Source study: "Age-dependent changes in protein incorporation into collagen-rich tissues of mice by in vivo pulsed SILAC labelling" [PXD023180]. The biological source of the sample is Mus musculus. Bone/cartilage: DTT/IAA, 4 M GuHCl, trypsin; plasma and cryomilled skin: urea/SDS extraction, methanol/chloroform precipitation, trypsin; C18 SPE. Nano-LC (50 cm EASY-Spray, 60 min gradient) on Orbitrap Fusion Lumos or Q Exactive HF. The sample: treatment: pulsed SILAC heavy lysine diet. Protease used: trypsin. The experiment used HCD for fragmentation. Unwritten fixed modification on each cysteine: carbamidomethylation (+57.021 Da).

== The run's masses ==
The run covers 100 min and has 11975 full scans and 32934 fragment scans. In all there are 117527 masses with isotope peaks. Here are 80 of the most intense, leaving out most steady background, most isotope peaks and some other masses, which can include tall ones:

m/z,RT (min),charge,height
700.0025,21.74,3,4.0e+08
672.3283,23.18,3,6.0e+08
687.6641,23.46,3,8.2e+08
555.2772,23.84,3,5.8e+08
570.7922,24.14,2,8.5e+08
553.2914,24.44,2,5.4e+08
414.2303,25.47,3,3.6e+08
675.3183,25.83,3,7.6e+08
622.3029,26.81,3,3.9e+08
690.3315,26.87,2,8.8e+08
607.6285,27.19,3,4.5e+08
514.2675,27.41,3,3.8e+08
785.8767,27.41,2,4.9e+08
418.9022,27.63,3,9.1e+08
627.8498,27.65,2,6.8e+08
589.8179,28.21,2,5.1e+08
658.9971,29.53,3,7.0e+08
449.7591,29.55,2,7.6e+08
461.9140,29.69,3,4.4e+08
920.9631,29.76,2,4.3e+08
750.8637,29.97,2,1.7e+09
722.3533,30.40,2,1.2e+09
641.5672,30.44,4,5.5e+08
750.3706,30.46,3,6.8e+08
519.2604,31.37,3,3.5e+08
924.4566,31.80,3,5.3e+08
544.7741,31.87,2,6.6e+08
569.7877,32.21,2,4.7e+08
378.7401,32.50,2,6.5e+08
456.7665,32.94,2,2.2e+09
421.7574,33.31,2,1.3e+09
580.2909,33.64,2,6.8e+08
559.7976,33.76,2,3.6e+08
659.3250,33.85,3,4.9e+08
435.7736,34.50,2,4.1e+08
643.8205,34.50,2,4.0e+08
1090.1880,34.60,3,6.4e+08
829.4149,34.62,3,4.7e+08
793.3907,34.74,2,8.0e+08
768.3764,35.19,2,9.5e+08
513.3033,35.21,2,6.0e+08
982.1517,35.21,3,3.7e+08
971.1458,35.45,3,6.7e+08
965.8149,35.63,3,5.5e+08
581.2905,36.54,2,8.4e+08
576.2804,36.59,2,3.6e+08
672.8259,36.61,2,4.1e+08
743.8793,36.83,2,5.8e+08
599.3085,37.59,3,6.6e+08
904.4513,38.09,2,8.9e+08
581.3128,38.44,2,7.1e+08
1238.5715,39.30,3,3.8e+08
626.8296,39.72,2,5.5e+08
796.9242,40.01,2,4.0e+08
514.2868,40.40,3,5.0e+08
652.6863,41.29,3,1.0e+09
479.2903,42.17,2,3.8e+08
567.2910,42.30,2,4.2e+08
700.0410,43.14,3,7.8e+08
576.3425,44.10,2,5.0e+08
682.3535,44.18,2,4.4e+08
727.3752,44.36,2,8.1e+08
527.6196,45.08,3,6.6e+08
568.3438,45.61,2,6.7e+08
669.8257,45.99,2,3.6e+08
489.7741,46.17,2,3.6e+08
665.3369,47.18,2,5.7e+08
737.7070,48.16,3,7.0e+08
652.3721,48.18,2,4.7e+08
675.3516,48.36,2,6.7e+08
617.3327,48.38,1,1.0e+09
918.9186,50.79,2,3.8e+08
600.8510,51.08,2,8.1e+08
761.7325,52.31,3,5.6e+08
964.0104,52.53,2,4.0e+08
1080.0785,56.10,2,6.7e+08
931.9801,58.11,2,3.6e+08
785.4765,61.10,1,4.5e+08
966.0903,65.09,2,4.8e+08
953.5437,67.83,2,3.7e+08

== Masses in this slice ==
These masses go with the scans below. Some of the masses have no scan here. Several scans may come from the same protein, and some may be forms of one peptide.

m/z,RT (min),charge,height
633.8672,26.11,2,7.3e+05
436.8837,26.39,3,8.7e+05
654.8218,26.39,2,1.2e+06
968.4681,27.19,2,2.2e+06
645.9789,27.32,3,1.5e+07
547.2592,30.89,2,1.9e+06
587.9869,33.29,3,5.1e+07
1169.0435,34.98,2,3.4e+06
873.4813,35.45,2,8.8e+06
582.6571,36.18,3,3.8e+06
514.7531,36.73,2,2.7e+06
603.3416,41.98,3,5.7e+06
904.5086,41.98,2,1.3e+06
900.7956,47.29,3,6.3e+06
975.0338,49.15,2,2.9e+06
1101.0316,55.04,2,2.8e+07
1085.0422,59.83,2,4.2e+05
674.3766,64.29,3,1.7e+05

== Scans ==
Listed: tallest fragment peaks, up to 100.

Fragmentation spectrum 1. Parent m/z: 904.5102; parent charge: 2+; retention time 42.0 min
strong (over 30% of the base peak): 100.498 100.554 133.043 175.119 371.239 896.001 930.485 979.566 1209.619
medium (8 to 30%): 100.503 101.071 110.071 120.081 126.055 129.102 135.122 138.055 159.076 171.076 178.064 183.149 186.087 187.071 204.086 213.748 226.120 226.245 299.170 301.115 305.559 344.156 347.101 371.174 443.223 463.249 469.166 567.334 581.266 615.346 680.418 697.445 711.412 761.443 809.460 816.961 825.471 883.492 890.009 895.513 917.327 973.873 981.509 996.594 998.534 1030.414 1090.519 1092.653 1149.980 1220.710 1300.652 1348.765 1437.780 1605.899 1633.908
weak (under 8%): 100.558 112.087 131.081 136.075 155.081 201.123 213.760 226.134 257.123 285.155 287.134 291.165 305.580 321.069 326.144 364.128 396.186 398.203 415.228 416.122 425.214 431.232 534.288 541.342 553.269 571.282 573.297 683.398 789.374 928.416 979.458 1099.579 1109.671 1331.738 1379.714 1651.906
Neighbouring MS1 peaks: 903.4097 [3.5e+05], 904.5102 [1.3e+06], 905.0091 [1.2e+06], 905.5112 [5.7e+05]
Candidate peptides:
- SAQGVQQLGLELGRPVR, probability 99%
From: Collagen alpha-2(XI) chain (Col11a2, Q64739)
Ion assignments:
y1 175.119
y3 371.239
y6 697.445
y9 996.594
y10 1109.671
y12^2 683.398
y14^2 761.443
y15^2 825.471
b2 159.076
b3 287.134
b4 344.156
b5 443.223
b6 571.282
b14 1437.780
b16 1633.908
y5-NH3 567.334
y6-NH3 680.418
y7-NH3 809.460
y9-NH3 979.566
y10-NH3 1092.653
y11-NH3 1220.710
y12-NH3 1348.765
y15-NH3^2 816.961
b4-H2O 326.144
b5-H2O 425.214
b6-H2O 553.269
a2 131.081
a5 415.228
a16 1605.899
prec-NH3^2 896.001
internal AQG 257.123
internal QGV 285.155
internal QLG 299.170
imm(Q) 101.071
imm(R-NH3) 112.087

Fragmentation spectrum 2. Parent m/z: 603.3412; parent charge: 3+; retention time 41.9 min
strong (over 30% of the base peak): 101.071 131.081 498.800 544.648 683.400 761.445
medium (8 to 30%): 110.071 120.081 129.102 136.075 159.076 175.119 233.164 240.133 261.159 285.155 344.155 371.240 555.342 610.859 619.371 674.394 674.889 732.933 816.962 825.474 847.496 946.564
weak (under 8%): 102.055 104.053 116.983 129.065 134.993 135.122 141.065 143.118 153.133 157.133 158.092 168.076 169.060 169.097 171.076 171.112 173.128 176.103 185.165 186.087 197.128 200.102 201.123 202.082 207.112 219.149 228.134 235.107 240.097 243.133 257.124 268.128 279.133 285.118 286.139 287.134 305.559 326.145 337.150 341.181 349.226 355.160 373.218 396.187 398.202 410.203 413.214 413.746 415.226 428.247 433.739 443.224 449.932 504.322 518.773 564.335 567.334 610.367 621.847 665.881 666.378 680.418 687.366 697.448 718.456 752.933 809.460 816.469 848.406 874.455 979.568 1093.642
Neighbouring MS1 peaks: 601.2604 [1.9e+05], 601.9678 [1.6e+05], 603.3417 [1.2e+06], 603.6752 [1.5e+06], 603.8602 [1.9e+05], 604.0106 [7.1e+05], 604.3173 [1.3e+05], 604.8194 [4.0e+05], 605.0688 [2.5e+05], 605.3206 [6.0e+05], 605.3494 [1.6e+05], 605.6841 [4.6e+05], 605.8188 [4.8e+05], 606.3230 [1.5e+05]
The same neutral mass as scan 1, at another charge and at about the same time. Recurring here: scan 1's b4, b5, y1, y3, y6, y12^2, y14^2 and y15^2.
Candidate peptides:
- SAQGVQQLGLELGRPVR, probability 99%
From: Collagen alpha-2(XI) chain (Col11a2, Q64739)
Ion assignments:
y1 175.119
y3 371.240
y6 697.448
y6^2 349.226
y7^2 413.746
y9^2 498.800
y10^2 555.342
y11^2 619.371
y12^2 683.400
y13^2 732.933
y14^2 761.445
y15^2 825.474
b2 159.076
b3 287.134
b4 344.155
b5 443.224
y1-NH3 158.092
y5-NH3 567.334
y6-NH3 680.418
y7-NH3 809.460
y9-NH3 979.568
y11-H2O^2 610.367
y11-NH3^2 610.859
y12-H2O^2 674.394
y12-NH3^2 674.889
y14-NH3^2 752.933
y15-H2O^2 816.469
y15-NH3^2 816.962
b2-H2O 141.065
b4-H2O 326.145
a2 131.081
a5 415.226
internal LG-CO 143.118
internal LG 171.112
internal QG 186.087
internal PV 197.128
internal AQ 200.102
internal VQ 228.134
internal LE 243.133
internal QQ 257.124
internal QGV 285.155
internal QGVQ 413.214
imm(Q) 101.071
imm(E) 102.055

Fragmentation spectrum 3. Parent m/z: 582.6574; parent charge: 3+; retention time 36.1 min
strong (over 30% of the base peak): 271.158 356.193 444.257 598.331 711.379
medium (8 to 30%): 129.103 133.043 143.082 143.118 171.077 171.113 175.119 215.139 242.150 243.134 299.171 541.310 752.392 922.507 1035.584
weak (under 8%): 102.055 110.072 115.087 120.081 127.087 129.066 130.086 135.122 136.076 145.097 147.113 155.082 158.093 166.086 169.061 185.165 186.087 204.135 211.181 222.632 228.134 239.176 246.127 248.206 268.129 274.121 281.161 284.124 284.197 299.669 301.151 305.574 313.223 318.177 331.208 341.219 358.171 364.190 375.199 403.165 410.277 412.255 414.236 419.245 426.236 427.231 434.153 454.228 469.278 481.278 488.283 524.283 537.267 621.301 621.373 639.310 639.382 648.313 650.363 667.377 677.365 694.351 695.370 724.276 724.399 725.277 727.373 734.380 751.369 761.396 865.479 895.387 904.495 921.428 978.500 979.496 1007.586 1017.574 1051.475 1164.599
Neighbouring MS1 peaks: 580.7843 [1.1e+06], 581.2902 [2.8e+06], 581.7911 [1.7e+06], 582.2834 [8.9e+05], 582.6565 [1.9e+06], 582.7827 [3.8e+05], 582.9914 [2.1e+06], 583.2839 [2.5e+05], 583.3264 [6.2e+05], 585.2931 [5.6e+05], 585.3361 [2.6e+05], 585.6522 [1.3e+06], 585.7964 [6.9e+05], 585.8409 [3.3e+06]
Candidate peptides:
- GLLGP[+15.9949]KGP[+15.9949]P[+15.9949]GIP[+15.9949]GPP[+15.9949]GVR, probability 70%
From: Collagen alpha-2(XI) chain (Col11a2, Q64739), if the peptide is right
Ion assignments:
y1 175.119
y3 331.208
y4 444.257
y4^2 222.632
y5 541.310
y5^2 271.158
y6 598.331
y6^2 299.669
y7 711.379
y7^2 356.193
y12 1164.599
b2 171.113
b3 284.197
b4 341.219
b7 639.382
b9 865.479
b10 922.507
b11 1035.584
y1-NH3 158.093
y4-NH3 427.231
y5-NH3 524.283
y7-NH3 694.351
b7-H2O 621.373
b10-H2O 904.495
b11-H2O 1017.574
a2 143.118
a4 313.223
a11 1007.586
internal GP-CO 127.087
internal GP[+15.9949]-CO 143.082
internal GP 155.082
internal GP[+15.9949] 171.077
internal P[+15.9949]K 242.150
internal P[+15.9949]GP 268.129
internal GP[+15.9949]P[+15.9949] 284.124
internal GP[+15.9949]K 299.171
internal LGP[+15.9949]K 412.255
internal P[+15.9949]GIP[+15.9949]G 454.228
internal P[+15.9949]GPP[+15.9949]GV 537.267

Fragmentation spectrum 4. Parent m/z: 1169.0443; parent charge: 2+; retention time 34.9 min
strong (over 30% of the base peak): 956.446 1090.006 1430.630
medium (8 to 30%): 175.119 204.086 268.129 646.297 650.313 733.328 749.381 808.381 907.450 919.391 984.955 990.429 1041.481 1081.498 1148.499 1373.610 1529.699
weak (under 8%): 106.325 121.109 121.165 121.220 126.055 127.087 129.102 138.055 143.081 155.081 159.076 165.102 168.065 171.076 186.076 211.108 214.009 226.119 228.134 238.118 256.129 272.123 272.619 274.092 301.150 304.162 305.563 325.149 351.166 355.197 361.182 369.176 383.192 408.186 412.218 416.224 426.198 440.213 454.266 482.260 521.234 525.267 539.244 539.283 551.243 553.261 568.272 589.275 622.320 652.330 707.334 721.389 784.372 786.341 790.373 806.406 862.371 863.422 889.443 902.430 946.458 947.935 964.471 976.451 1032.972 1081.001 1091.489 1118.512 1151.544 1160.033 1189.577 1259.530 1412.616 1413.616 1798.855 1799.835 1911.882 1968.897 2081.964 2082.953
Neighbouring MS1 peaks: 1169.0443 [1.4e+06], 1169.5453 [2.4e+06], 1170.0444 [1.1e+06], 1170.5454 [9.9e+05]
Candidate peptides:
- TGPP[+15.9949]GP[+15.9949]P[+15.9949]GVVGPQGTAGESGPMGER, probability 75%
From: Collagen alpha-2(XI) chain (Col11a2, Q64739), if the peptide is right
Ion assignments:
y1 175.119
y2 304.162
y3 361.182
y5 589.275
y6 646.297
y7 733.328
y8 862.371
y9 919.391
y10 990.429
y12 1148.499
y14 1373.610
y15 1430.630
y16 1529.699
y20 1911.882
y20^2 956.446
y21 1968.897
y21^2 984.955
y22 2081.964
y22^2 1041.481
y23^2 1090.006
y24^2 1118.512
b2 159.076
b3 256.129
b4 369.176
b5 426.198
b6 539.244
b9 808.381
b10 907.450
b11 964.471
b13 1189.577
y13-NH3 1259.530
y15-H2O 1412.616
y15-NH3 1413.616
y20-NH3^2 947.935
y21-NH3^2 976.451
y22-NH3^2 1032.972
y23-H2O^2 1081.001
y23-NH3^2 1081.498
b3-H2O 238.118
b4-H2O 351.166
b5-H2O 408.186
b6-H2O 521.234
b9-H2O 790.373
b10-H2O 889.443
b11-H2O 946.458
a3 228.134
prec-H2O^2 1160.033
internal GP-CO 127.087
internal P[+15.9949]G-CO 143.081
internal GP 155.081
internal P[+15.9949]G 171.076
internal PP[+15.9949] 211.108
internal PQ 226.119
internal GPP[+15.9949] 268.129
internal GPP[+15.9949]G 325.149
internal P[+15.9949]P[+15.9949]GV 383.192
internal P[+15.9949]P[+15.9949]GVV 482.260
internal P[+15.9949]P[+15.9949]GVVG 539.283
internal PP[+15.9949]GP[+15.9949]P[+15.9949]G 551.243
internal P[+15.9949]GP[+15.9949]P[+15.9949]GV 553.261
y22 M+1 2082.953

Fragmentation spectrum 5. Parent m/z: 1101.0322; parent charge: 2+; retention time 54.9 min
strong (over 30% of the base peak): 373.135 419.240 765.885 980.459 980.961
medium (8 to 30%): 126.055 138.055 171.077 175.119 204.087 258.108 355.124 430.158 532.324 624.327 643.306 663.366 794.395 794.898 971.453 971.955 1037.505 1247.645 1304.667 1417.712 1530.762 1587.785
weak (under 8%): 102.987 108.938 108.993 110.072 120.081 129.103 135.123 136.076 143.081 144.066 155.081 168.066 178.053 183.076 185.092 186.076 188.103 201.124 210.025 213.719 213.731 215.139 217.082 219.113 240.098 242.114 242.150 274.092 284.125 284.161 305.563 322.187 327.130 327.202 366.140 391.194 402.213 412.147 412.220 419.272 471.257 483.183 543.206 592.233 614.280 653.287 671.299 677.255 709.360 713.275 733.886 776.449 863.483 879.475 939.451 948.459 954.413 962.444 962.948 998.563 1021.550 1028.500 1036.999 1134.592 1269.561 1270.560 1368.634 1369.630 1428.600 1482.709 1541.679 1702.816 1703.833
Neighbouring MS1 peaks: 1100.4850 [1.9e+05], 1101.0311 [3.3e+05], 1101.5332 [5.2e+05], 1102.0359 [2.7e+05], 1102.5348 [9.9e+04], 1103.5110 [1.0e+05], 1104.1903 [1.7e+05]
Candidate peptides:
- AGLP[+15.9949]GSDGP[+15.9949]P[+15.9949]GP[+15.9949]P[+15.9949]GTSLMLPFR, probability 75%
From: Collagen alpha-2(XI) chain (Col11a2, Q64739), if the peptide is right
Ion assignments:
y1 175.119
y2 322.187
y3 419.240
y4 532.324
y5 663.366
y6 776.449
y7 863.483
y9 1021.550
y10 1134.592
y11 1247.645
y11^2 624.327
y12 1304.667
y13 1417.712
y13^2 709.360
y14 1530.762
y14^2 765.885
y15 1587.785
y15^2 794.395
y16 1702.816
y19^2 980.459
y20^2 1036.999
b3 242.150
b5 412.220
b7 614.280
b8 671.299
b11 954.413
y3-NH3 402.213
y19-H2O^2 971.453
y19-NH3^2 971.955
b8-H2O 653.287
a8 643.306
internal P[+15.9949]G-CO 143.081
internal P[+15.9949]G 171.077
internal SL 201.124
internal P[+15.9949]GS-H2O 240.098
internal P[+15.9949]GS 258.108
internal GP[+15.9949]P[+15.9949] 284.125
internal GLP[+15.9949] 284.161
internal P[+15.9949]GSD 373.135
internal P[+15.9949]GSDG 430.158
internal P[+15.9949]GSDGP[+15.9949] 543.206
imm(F) 120.081
y15^2 M+1 794.898
y19^2 M+1 980.961
y20^2 M+1 1037.505
y16 M+1 1703.833

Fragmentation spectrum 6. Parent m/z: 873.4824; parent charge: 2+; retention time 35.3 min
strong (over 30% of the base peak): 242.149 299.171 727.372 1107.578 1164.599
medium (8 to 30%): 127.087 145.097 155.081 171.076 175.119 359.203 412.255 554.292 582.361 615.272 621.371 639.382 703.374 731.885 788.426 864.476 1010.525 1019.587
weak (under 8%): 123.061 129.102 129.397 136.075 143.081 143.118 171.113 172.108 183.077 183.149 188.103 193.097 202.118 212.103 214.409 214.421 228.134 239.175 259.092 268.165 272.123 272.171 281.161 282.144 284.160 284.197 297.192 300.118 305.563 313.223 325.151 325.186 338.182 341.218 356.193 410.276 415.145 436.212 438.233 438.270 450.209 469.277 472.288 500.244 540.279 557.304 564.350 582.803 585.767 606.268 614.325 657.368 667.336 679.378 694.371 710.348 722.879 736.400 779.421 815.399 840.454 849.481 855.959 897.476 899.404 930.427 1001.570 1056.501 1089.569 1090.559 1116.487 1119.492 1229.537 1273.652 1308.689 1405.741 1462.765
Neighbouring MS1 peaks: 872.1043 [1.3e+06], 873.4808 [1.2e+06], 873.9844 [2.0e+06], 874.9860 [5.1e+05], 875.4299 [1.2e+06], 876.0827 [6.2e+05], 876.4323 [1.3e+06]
Candidate peptides: not identified

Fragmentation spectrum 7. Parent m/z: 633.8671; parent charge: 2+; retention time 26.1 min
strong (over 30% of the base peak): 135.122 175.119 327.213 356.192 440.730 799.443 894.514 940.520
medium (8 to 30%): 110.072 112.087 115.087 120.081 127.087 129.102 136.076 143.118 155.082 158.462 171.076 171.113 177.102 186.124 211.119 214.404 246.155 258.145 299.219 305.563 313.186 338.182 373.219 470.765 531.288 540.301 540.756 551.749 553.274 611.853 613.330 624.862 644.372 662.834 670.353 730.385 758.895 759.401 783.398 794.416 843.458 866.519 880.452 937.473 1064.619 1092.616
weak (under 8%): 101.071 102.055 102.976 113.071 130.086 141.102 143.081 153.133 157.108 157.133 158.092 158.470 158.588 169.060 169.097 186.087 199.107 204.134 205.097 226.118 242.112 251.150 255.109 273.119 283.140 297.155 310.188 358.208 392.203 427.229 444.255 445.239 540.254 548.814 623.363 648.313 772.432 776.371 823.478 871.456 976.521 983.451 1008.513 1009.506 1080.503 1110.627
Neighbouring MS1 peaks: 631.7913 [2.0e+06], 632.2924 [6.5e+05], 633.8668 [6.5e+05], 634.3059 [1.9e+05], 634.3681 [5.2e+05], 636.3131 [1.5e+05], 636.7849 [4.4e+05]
Candidate peptides:
- VARPAQLSAPTR, probability 99%
From: Collagen alpha-2(XI) chain (Col11a2, Q64739)
Ion assignments:
y1 175.119
y3 373.219
y4 444.255
y5 531.288
y6 644.372
y7 772.432
y9 940.520
y9^2 470.765
y10^2 548.814
b2 171.113
b3 327.213
b6 623.363
b8 823.478
b9 894.514
b11 1092.616
y1-H2O 157.108
y1-NH3 158.092
y3-NH3 356.192
y4-NH3 427.229
y10-NH3^2 540.301
b3-NH3 310.188
a2 143.118
a3 299.219
a9 866.519
a11 1064.619
prec-H2O^2 624.862
internal PAQ 297.155
internal AQL 313.186
imm(Q) 101.071
imm(R-NH3) 112.087

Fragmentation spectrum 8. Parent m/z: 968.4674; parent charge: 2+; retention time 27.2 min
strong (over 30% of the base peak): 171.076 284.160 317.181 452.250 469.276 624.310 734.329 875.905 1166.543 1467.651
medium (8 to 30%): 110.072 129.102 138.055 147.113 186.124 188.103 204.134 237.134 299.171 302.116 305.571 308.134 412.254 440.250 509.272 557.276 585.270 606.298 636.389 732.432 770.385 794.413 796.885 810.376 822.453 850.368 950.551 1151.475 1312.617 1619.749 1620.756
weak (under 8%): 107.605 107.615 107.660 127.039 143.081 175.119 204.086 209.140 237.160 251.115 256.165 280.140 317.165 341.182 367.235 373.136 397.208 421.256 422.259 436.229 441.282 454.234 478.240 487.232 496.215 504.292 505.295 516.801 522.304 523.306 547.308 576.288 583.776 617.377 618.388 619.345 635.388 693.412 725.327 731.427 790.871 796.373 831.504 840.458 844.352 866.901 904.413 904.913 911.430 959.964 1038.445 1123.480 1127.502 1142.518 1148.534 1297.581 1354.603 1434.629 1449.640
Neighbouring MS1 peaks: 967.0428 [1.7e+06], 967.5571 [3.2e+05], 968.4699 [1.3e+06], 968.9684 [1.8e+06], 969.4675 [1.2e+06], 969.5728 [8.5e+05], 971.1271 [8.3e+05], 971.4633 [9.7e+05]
Candidate peptides:
- GKP[+15.9949]GLP[+15.9949]GMP[+15.9949]GSDGLP[+15.9949]GHP[+15.9949]GK, probability 70%
From: Collagen alpha-2(XI) chain (Col11a2, Q64739), if the peptide is right
Ion assignments:
y1 147.113
y2 204.134
y3 317.181
y6 624.310
y8 794.413
y12 1166.543
y12^2 583.776
y13 1297.581
y14 1354.603
y15 1467.651
y15^2 734.329
y16^2 790.871
y18^2 875.905
b2 186.124
b3 299.171
b5 469.276
b8 770.385
b12 1142.518
b14 1312.617
b17 1619.749
b17^2 810.376
b18^2 866.901
y1-H2O 129.102
y4-H2O 436.229
y12-H2O 1148.534
y15-H2O 1449.640
y15-H2O^2 725.327
b5-NH3 452.250
a5 441.282
internal P[+15.9949]G-CO 143.081
internal P[+15.9949]G 171.076
internal HP[+15.9949] 251.115
internal P[+15.9949]GL 284.160
internal P[+15.9949]GM 302.116
internal P[+15.9949]GH 308.134
internal GLP[+15.9949]G 341.182
internal P[+15.9949]GSD 373.136
internal P[+15.9949]GLP[+15.9949] 397.208
internal KP[+15.9949]GL 412.254
internal P[+15.9949]GLP[+15.9949]GM 585.270
imm(H) 110.072
b17 M+1 1620.756

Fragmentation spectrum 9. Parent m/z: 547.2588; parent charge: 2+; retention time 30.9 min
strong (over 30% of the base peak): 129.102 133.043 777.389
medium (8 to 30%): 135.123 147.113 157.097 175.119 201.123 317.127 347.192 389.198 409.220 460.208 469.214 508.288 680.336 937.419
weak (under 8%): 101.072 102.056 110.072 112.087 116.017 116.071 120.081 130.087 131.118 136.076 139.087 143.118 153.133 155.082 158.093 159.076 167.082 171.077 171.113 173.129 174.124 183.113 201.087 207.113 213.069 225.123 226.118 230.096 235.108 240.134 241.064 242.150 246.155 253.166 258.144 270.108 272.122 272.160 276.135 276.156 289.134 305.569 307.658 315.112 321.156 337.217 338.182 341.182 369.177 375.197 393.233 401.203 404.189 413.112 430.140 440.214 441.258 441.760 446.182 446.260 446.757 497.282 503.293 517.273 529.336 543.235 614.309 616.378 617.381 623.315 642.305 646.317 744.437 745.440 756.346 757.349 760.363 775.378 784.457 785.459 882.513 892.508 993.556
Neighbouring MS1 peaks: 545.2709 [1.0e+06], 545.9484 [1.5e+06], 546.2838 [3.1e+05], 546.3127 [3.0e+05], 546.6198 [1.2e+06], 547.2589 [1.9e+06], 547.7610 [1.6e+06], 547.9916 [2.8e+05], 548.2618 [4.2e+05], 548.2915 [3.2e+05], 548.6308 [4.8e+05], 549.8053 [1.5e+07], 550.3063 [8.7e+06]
Candidate peptides:
- GVCPGDVAYR, probability 99%
From: Collagen alpha-2(XI) chain (Col11a2, Q64739)
Ion assignments:
y1 175.119
y2 338.182
y3 409.220
y4 508.288
y5 623.315
y6 680.336
y7 777.389
y7^2 389.198
y8 937.419
y8^2 469.214
b2 157.097
b3 317.127
y1-NH3 158.093
y2-NH3 321.156
y7-NH3 760.363
y8-H2O^2 460.208
b2-H2O 139.087
a2 129.102
a3 289.134
internal VA-CO 143.118
internal PG 155.082
internal VA 171.113
internal AY-CO 207.113
internal AY 235.108
internal PGD 270.108
internal GDV 272.122
internal CPG 315.112
internal PGDV 369.177
internal CPGD 430.140
internal PGDVA 440.214
imm(R-NH3) 112.087
imm(C(cam)) 133.043
imm(Y) 136.076

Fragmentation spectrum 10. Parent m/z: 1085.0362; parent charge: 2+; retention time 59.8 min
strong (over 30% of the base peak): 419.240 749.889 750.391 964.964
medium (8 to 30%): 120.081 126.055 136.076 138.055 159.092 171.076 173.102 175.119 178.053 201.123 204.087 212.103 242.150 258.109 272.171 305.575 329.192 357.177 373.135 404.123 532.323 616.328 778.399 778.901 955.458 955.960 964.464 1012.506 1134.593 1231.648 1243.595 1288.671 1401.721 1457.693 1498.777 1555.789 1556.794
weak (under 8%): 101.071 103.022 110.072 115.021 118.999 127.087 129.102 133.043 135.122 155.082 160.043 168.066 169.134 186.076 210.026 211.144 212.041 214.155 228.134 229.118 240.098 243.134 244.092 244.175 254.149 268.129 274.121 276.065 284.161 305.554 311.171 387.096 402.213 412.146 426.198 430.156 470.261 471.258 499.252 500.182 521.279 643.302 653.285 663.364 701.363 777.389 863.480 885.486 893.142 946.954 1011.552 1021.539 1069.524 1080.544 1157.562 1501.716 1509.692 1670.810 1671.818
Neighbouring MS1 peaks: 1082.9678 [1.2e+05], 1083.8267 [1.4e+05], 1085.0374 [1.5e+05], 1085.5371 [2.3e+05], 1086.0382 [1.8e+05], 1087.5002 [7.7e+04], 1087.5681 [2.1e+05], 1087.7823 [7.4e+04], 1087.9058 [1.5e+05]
Candidate peptides:
- AGLP[+15.9949]GSDGPP[+15.9949]GPP[+15.9949]GTSLMLPFR, probability 70%
From: Collagen alpha-2(XI) chain (Col11a2, Q64739), if the peptide is right
Ion assignments:
y1 175.119
y3 419.240
y4 532.323
y5 663.364
y7 863.480
y10 1134.593
y11 1231.648
y11^2 616.328
y12 1288.671
y13 1401.721
y13^2 701.363
y14 1498.777
y14^2 749.889
y15 1555.789
y15^2 778.399
y16 1670.810
y19^2 964.464
b3 242.150
b6 499.252
y3-NH3 402.213
y19-H2O^2 955.458
b8-H2O 653.285
a2 101.071
a3 214.155
a6 471.258
internal GP-CO 127.087
internal GP 155.082
internal P[+15.9949]G 171.076
internal SL 201.123
internal LP 211.144
internal P[+15.9949]GS-H2O 240.098
internal P[+15.9949]GS 258.109
internal GPP[+15.9949] 268.129
internal GLP[+15.9949] 284.161
internal P[+15.9949]GSD 373.135
internal P[+15.9949]GSDG 430.156
imm(F) 120.081
y14^2 M+1 750.391
y15^2 M+1 778.901
y19-H2O^2 M+1 955.960
y19^2 M+1 964.964
y15 M+1 1556.794
y16 M+1 1671.818

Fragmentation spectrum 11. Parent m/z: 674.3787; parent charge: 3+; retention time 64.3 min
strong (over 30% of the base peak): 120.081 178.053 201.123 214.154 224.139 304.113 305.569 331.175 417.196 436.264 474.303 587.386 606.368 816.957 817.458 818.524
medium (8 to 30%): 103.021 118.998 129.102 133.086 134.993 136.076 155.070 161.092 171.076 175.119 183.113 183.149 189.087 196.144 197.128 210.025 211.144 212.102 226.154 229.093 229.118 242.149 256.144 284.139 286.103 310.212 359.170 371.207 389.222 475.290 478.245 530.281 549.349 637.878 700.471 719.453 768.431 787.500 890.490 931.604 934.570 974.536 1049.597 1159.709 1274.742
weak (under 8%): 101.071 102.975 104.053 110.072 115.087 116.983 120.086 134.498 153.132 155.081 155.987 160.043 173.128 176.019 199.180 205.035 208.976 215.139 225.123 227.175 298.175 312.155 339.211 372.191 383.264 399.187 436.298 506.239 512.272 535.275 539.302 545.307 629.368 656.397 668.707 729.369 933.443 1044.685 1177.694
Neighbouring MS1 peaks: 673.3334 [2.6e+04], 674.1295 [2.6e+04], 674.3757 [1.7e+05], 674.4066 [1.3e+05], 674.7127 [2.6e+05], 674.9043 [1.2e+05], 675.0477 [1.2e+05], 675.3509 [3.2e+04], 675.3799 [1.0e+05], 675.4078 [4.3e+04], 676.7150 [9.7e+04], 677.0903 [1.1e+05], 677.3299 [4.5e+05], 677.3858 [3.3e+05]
Candidate peptides:
- QLFPGGFPKDFSLLTVVR, probability 99%
From: Collagen alpha-2(XI) chain (Col11a2, Q64739)
Ion assignments:
y1 175.119
y4 474.303
y5 587.386
y6 700.471
y7 787.500
y8 934.570
y9 1049.597
y10 1177.694
y11 1274.742
y11^2 637.878
y14^2 768.431
y15^2 816.957
y16^2 890.490
b2 242.149
b3 389.222
y11-NH3^2 629.368
b2-H2O 224.139
b2-NH3 225.123
b3-H2O 371.207
b3-NH3 372.191
b7-H2O 729.369
b10-H2O^2 535.275
a1 101.071
a2 214.154
prec-NH3^3 668.707
internal PGG 212.102
internal FPGG 359.170
imm(F) 120.081
y15^2 M+1 817.458

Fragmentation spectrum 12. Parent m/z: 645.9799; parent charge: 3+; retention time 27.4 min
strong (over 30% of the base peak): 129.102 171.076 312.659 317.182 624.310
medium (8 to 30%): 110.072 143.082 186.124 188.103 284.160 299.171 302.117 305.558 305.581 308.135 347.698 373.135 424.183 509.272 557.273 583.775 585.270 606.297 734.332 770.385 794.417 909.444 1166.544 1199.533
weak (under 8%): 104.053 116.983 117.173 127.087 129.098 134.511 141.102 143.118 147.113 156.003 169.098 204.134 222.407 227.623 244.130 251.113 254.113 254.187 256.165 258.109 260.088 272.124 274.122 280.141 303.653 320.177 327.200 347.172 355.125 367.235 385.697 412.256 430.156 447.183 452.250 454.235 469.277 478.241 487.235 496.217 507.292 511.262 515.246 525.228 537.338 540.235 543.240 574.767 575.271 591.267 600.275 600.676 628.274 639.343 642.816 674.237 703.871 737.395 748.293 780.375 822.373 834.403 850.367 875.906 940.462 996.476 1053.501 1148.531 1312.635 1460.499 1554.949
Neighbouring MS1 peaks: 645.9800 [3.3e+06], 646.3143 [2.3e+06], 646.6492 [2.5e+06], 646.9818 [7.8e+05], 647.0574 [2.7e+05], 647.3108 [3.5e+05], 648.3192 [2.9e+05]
Candidate peptides:
- GKP[+15.9949]GLP[+15.9949]GMP[+15.9949]GSDGLP[+15.9949]GHP[+15.9949]GK, probability 70%
From: Collagen alpha-2(XI) chain (Col11a2, Q64739), if the peptide is right
Ion assignments:
y1 147.113
y2 204.134
y3 317.182
y4^2 227.623
y5 511.262
y6 624.310
y6^2 312.659
y7 737.395
y8 794.417
y9 909.444
y10 996.476
y11 1053.501
y12 1166.544
y12^2 583.775
y15^2 734.332
y18^2 875.906
b2 186.124
b3 299.171
b5 469.277
b7 639.343
b7^2 320.177
b8 770.385
b8^2 385.697
b10 940.462
b13 1199.533
b13^2 600.275
y1-H2O 129.102
y12-H2O 1148.531
y12-H2O^2 574.767
b2-NH3 169.098
b5-NH3 452.250
b13-H2O^2 591.267
internal P[+15.9949]G-CO 143.082
internal P[+15.9949]G 171.076
internal HP[+15.9949] 251.113
internal P[+15.9949]GS 258.109
internal GSD 260.088
internal P[+15.9949]GL 284.160
internal P[+15.9949]GM 302.117
internal P[+15.9949]GH 308.135
internal P[+15.9949]GSD 373.135
internal KP[+15.9949]GL 412.256
internal P[+15.9949]GSDG 430.156
internal P[+15.9949]GSDGL 543.240
internal P[+15.9949]GLP[+15.9949]GM 585.270
imm(M) 104.053
imm(H) 110.072

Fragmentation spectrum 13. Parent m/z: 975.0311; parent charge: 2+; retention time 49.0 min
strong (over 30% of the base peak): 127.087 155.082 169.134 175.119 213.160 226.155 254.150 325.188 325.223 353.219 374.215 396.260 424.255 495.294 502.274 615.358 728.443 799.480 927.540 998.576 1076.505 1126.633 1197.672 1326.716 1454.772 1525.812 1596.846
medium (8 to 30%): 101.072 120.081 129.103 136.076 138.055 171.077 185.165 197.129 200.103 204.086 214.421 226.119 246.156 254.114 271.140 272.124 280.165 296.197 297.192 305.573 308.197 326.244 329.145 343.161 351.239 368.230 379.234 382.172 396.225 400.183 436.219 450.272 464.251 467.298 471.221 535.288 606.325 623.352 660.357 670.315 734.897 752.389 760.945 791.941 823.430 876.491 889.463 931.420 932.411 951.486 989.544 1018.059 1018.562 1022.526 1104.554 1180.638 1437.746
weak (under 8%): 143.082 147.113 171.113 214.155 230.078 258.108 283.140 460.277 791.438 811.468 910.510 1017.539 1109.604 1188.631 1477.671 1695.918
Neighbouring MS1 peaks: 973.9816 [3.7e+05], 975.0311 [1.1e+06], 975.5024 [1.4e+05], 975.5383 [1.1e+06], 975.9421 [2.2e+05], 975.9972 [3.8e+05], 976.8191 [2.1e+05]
Candidate peptides:
- GPVVAAQEAQAQAILQQAR, probability 99%
From: Collagen alpha-2(XI) chain (Col11a2, Q64739)
Ion assignments:
y1 175.119
y2 246.156
y3 374.215
y4 502.274
y5 615.358
y6 728.443
y7 799.480
y8 927.540
y9 998.576
y10 1126.633
y11 1197.672
y12 1326.716
y13 1454.772
y14 1525.812
y15 1596.846
y16 1695.918
b2 155.082
b3 254.150
b4 353.219
b5 424.255
b6 495.294
b7 623.352
b8 752.389
b9 823.430
b10 951.486
b11 1022.526
y8-NH3 910.510
y10-NH3 1109.604
y11-NH3 1180.638
y13-NH3 1437.746
b7-NH3 606.325
a2 127.087
a3 226.155
a4 325.223
a5 396.260
a6 467.298
internal AA 143.082
internal PV-CO 169.134
internal VA 171.113
internal PV 197.129
internal AQ 200.103
internal QE 258.108
internal AAQ 271.140
internal PVV 296.197
internal AQE 329.145
internal AAQE 400.183
imm(Q) 101.072
Probably mixed in: VLLFSDGNSQGATAEAIEK [z=2] - y1 147.113, b2 213.160, b3 326.244, y4 460.277, y6 660.357, y9 889.463, y11 1104.554, y15 1477.671

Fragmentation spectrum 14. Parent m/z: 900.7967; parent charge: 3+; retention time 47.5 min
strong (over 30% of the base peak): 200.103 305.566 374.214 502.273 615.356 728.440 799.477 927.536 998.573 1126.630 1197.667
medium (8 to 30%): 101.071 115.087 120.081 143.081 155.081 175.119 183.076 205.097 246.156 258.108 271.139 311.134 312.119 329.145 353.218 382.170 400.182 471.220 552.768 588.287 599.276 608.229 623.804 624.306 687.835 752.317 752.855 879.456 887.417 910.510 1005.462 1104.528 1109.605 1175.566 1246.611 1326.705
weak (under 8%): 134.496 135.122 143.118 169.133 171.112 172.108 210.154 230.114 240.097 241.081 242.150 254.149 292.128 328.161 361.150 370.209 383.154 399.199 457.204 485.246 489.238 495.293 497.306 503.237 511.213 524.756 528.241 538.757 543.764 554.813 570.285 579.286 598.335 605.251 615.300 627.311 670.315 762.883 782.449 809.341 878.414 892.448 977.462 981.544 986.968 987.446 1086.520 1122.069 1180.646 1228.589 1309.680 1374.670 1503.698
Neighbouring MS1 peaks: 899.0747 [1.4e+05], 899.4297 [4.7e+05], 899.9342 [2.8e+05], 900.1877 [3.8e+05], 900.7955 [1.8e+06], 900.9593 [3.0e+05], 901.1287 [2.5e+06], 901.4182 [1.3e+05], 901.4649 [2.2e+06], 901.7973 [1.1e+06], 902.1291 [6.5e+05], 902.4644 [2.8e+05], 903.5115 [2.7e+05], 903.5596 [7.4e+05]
Candidate peptides: no confident match

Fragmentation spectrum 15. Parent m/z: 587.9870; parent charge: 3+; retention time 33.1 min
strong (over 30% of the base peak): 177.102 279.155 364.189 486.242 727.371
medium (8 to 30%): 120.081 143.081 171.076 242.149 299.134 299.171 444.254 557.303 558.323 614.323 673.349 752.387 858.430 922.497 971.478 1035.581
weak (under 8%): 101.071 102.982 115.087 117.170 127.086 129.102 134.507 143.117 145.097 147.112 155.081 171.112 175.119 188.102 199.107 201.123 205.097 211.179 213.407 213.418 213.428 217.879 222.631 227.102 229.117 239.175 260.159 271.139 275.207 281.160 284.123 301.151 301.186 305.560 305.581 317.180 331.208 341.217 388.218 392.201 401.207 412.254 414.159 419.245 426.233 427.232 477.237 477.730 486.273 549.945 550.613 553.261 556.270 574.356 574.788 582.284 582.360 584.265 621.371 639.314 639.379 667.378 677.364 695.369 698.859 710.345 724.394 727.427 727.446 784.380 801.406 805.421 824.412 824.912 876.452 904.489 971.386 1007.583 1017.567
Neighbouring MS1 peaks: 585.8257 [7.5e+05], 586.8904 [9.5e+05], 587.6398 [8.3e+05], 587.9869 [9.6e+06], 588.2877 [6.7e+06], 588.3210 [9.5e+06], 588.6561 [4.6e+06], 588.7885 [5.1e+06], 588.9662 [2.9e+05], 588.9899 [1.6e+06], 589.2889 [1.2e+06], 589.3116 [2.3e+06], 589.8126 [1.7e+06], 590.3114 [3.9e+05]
Candidate peptides:
- GLLGP[+15.9949]KGP[+15.9949]P[+15.9949]GIP[+15.9949]GP[+15.9949]P[+15.9949]GVR, probability 65%
From: Collagen alpha-2(XI) chain (Col11a2, Q64739), if the peptide is right
Ion assignments:
y1 175.119
y3 331.208
y4 444.254
y4^2 222.631
y5 557.303
y5^2 279.155
y6 614.323
y7 727.371
y7^2 364.189
b2 171.112
b4 341.217
b6 582.360
b7 639.379
b10 922.497
b11 1035.581
y4-NH3 427.232
y7-NH3 710.345
y12-NH3^2 582.284
b7-H2O 621.371
b10-H2O 904.489
b11-H2O 1017.567
a2 143.117
a11 1007.583
internal GP[+15.9949]-CO 143.081
internal GP[+15.9949] 171.076
internal P[+15.9949]P[+15.9949]-CO 199.107
internal P[+15.9949]P[+15.9949] 227.102
internal P[+15.9949]K 242.149
internal GP[+15.9949]P[+15.9949] 284.123
internal GP[+15.9949]K 299.171
internal LGP[+15.9949]K 412.254
internal P[+15.9949]GP[+15.9949]P[+15.9949]GV 553.261

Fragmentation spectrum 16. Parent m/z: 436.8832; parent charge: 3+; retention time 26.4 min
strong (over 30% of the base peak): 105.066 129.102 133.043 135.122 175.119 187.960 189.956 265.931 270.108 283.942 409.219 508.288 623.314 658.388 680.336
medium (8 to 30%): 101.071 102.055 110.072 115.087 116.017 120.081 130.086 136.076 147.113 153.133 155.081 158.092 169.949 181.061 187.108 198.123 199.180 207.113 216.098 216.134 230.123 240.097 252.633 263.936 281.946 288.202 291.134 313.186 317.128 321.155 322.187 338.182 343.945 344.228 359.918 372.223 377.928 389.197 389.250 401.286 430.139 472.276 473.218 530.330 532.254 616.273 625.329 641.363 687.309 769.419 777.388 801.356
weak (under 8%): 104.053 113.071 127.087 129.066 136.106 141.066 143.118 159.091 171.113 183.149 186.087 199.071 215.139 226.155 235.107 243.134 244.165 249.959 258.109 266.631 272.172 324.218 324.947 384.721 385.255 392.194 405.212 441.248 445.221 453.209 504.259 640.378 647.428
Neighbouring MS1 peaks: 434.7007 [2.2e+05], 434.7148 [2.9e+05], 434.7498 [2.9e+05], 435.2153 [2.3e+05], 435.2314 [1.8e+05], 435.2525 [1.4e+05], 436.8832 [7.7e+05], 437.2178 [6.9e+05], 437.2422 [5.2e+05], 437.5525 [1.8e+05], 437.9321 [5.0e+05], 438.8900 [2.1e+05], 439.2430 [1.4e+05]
Relative to scan 9, this peptide measures about 215.12 Da heavier. Recurring here: that scan's y1, y2, y3, y4, y5, y6, y7 and y7^2. Moved by the same mass: that scan's b2 to 372.223 (b4 here), b3 to 532.254 (b5 here).
Candidate peptides:
- SKGVCPGDVAYR, probability 99%
From: Collagen alpha-2(XI) chain (Col11a2, Q64739)
Ion assignments:
y1 175.119
y2 338.182
y3 409.219
y4 508.288
y5 623.314
y6 680.336
y7 777.388
y7^2 389.197
b2 216.134
b4 372.223
b5 532.254
b5^2 266.631
b8 801.356
y1-NH3 158.092
y2-NH3 321.155
y3-NH3 392.194
b2-H2O 198.123
a4 344.228
a5 504.259
internal PGD 270.108
internal GVC 317.128
internal CPGD 430.139
internal KGVC 445.221
imm(C(cam)) 133.043
imm(Y) 136.076

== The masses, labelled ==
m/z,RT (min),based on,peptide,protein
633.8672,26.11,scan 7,VARPAQLSAPTR,Col11a2
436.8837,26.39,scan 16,SKGVCPGDVAYR,Col11a2
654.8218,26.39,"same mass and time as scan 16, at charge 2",SKGVCPGDVAYR,Col11a2
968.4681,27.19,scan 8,GKP[+15.9949]GLP[+15.9949]GMP[+15.9949]GSDGLP[+15.9949]GHP[+15.9949]GK (uncertain),"Col11a2, if the peptide is right"
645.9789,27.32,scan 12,GKP[+15.9949]GLP[+15.9949]GMP[+15.9949]GSDGLP[+15.9949]GHP[+15.9949]GK (uncertain),"Col11a2, if the peptide is right"
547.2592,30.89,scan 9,GVCPGDVAYR,Col11a2
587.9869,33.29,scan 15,GLLGP[+15.9949]KGP[+15.9949]P[+15.9949]GIP[+15.9949]GP[+15.9949]P[+15.9949]GVR (uncertain),"Col11a2, if the peptide is right"
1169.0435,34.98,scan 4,TGPP[+15.9949]GP[+15.9949]P[+15.9949]GVVGPQGTAGESGPMGER (uncertain),"Col11a2, if the peptide is right"
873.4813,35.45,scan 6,unknown,-
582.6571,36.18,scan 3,GLLGP[+15.9949]KGP[+15.9949]P[+15.9949]GIP[+15.9949]GPP[+15.9949]GVR (uncertain),"Col11a2, if the peptide is right"
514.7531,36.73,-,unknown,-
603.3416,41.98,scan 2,SAQGVQQLGLELGRPVR,Col11a2
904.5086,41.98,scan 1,SAQGVQQLGLELGRPVR,Col11a2
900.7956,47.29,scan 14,unknown,-
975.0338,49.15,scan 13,GPVVAAQEAQAQAILQQAR,Col11a2
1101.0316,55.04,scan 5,AGLP[+15.9949]GSDGP[+15.9949]P[+15.9949]GP[+15.9949]P[+15.9949]GTSLMLPFR (uncertain),"Col11a2, if the peptide is right"
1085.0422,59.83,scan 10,AGLP[+15.9949]GSDGPP[+15.9949]GPP[+15.9949]GTSLMLPFR (uncertain),"Col11a2, if the peptide is right"
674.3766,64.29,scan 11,QLFPGGFPKDFSLLTVVR,Col11a2

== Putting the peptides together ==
- Scans 1, 2, 7, 9, 11, 13 and 16: 6 peptides of Collagen alpha-2(XI) chain (Col11a2, Q64739). These scans cover residues 50-91, 105-121 and 464-482 of its 1736 residues. Scans 3, 4, 5, 8, 10, 12 and 15 may belong here too.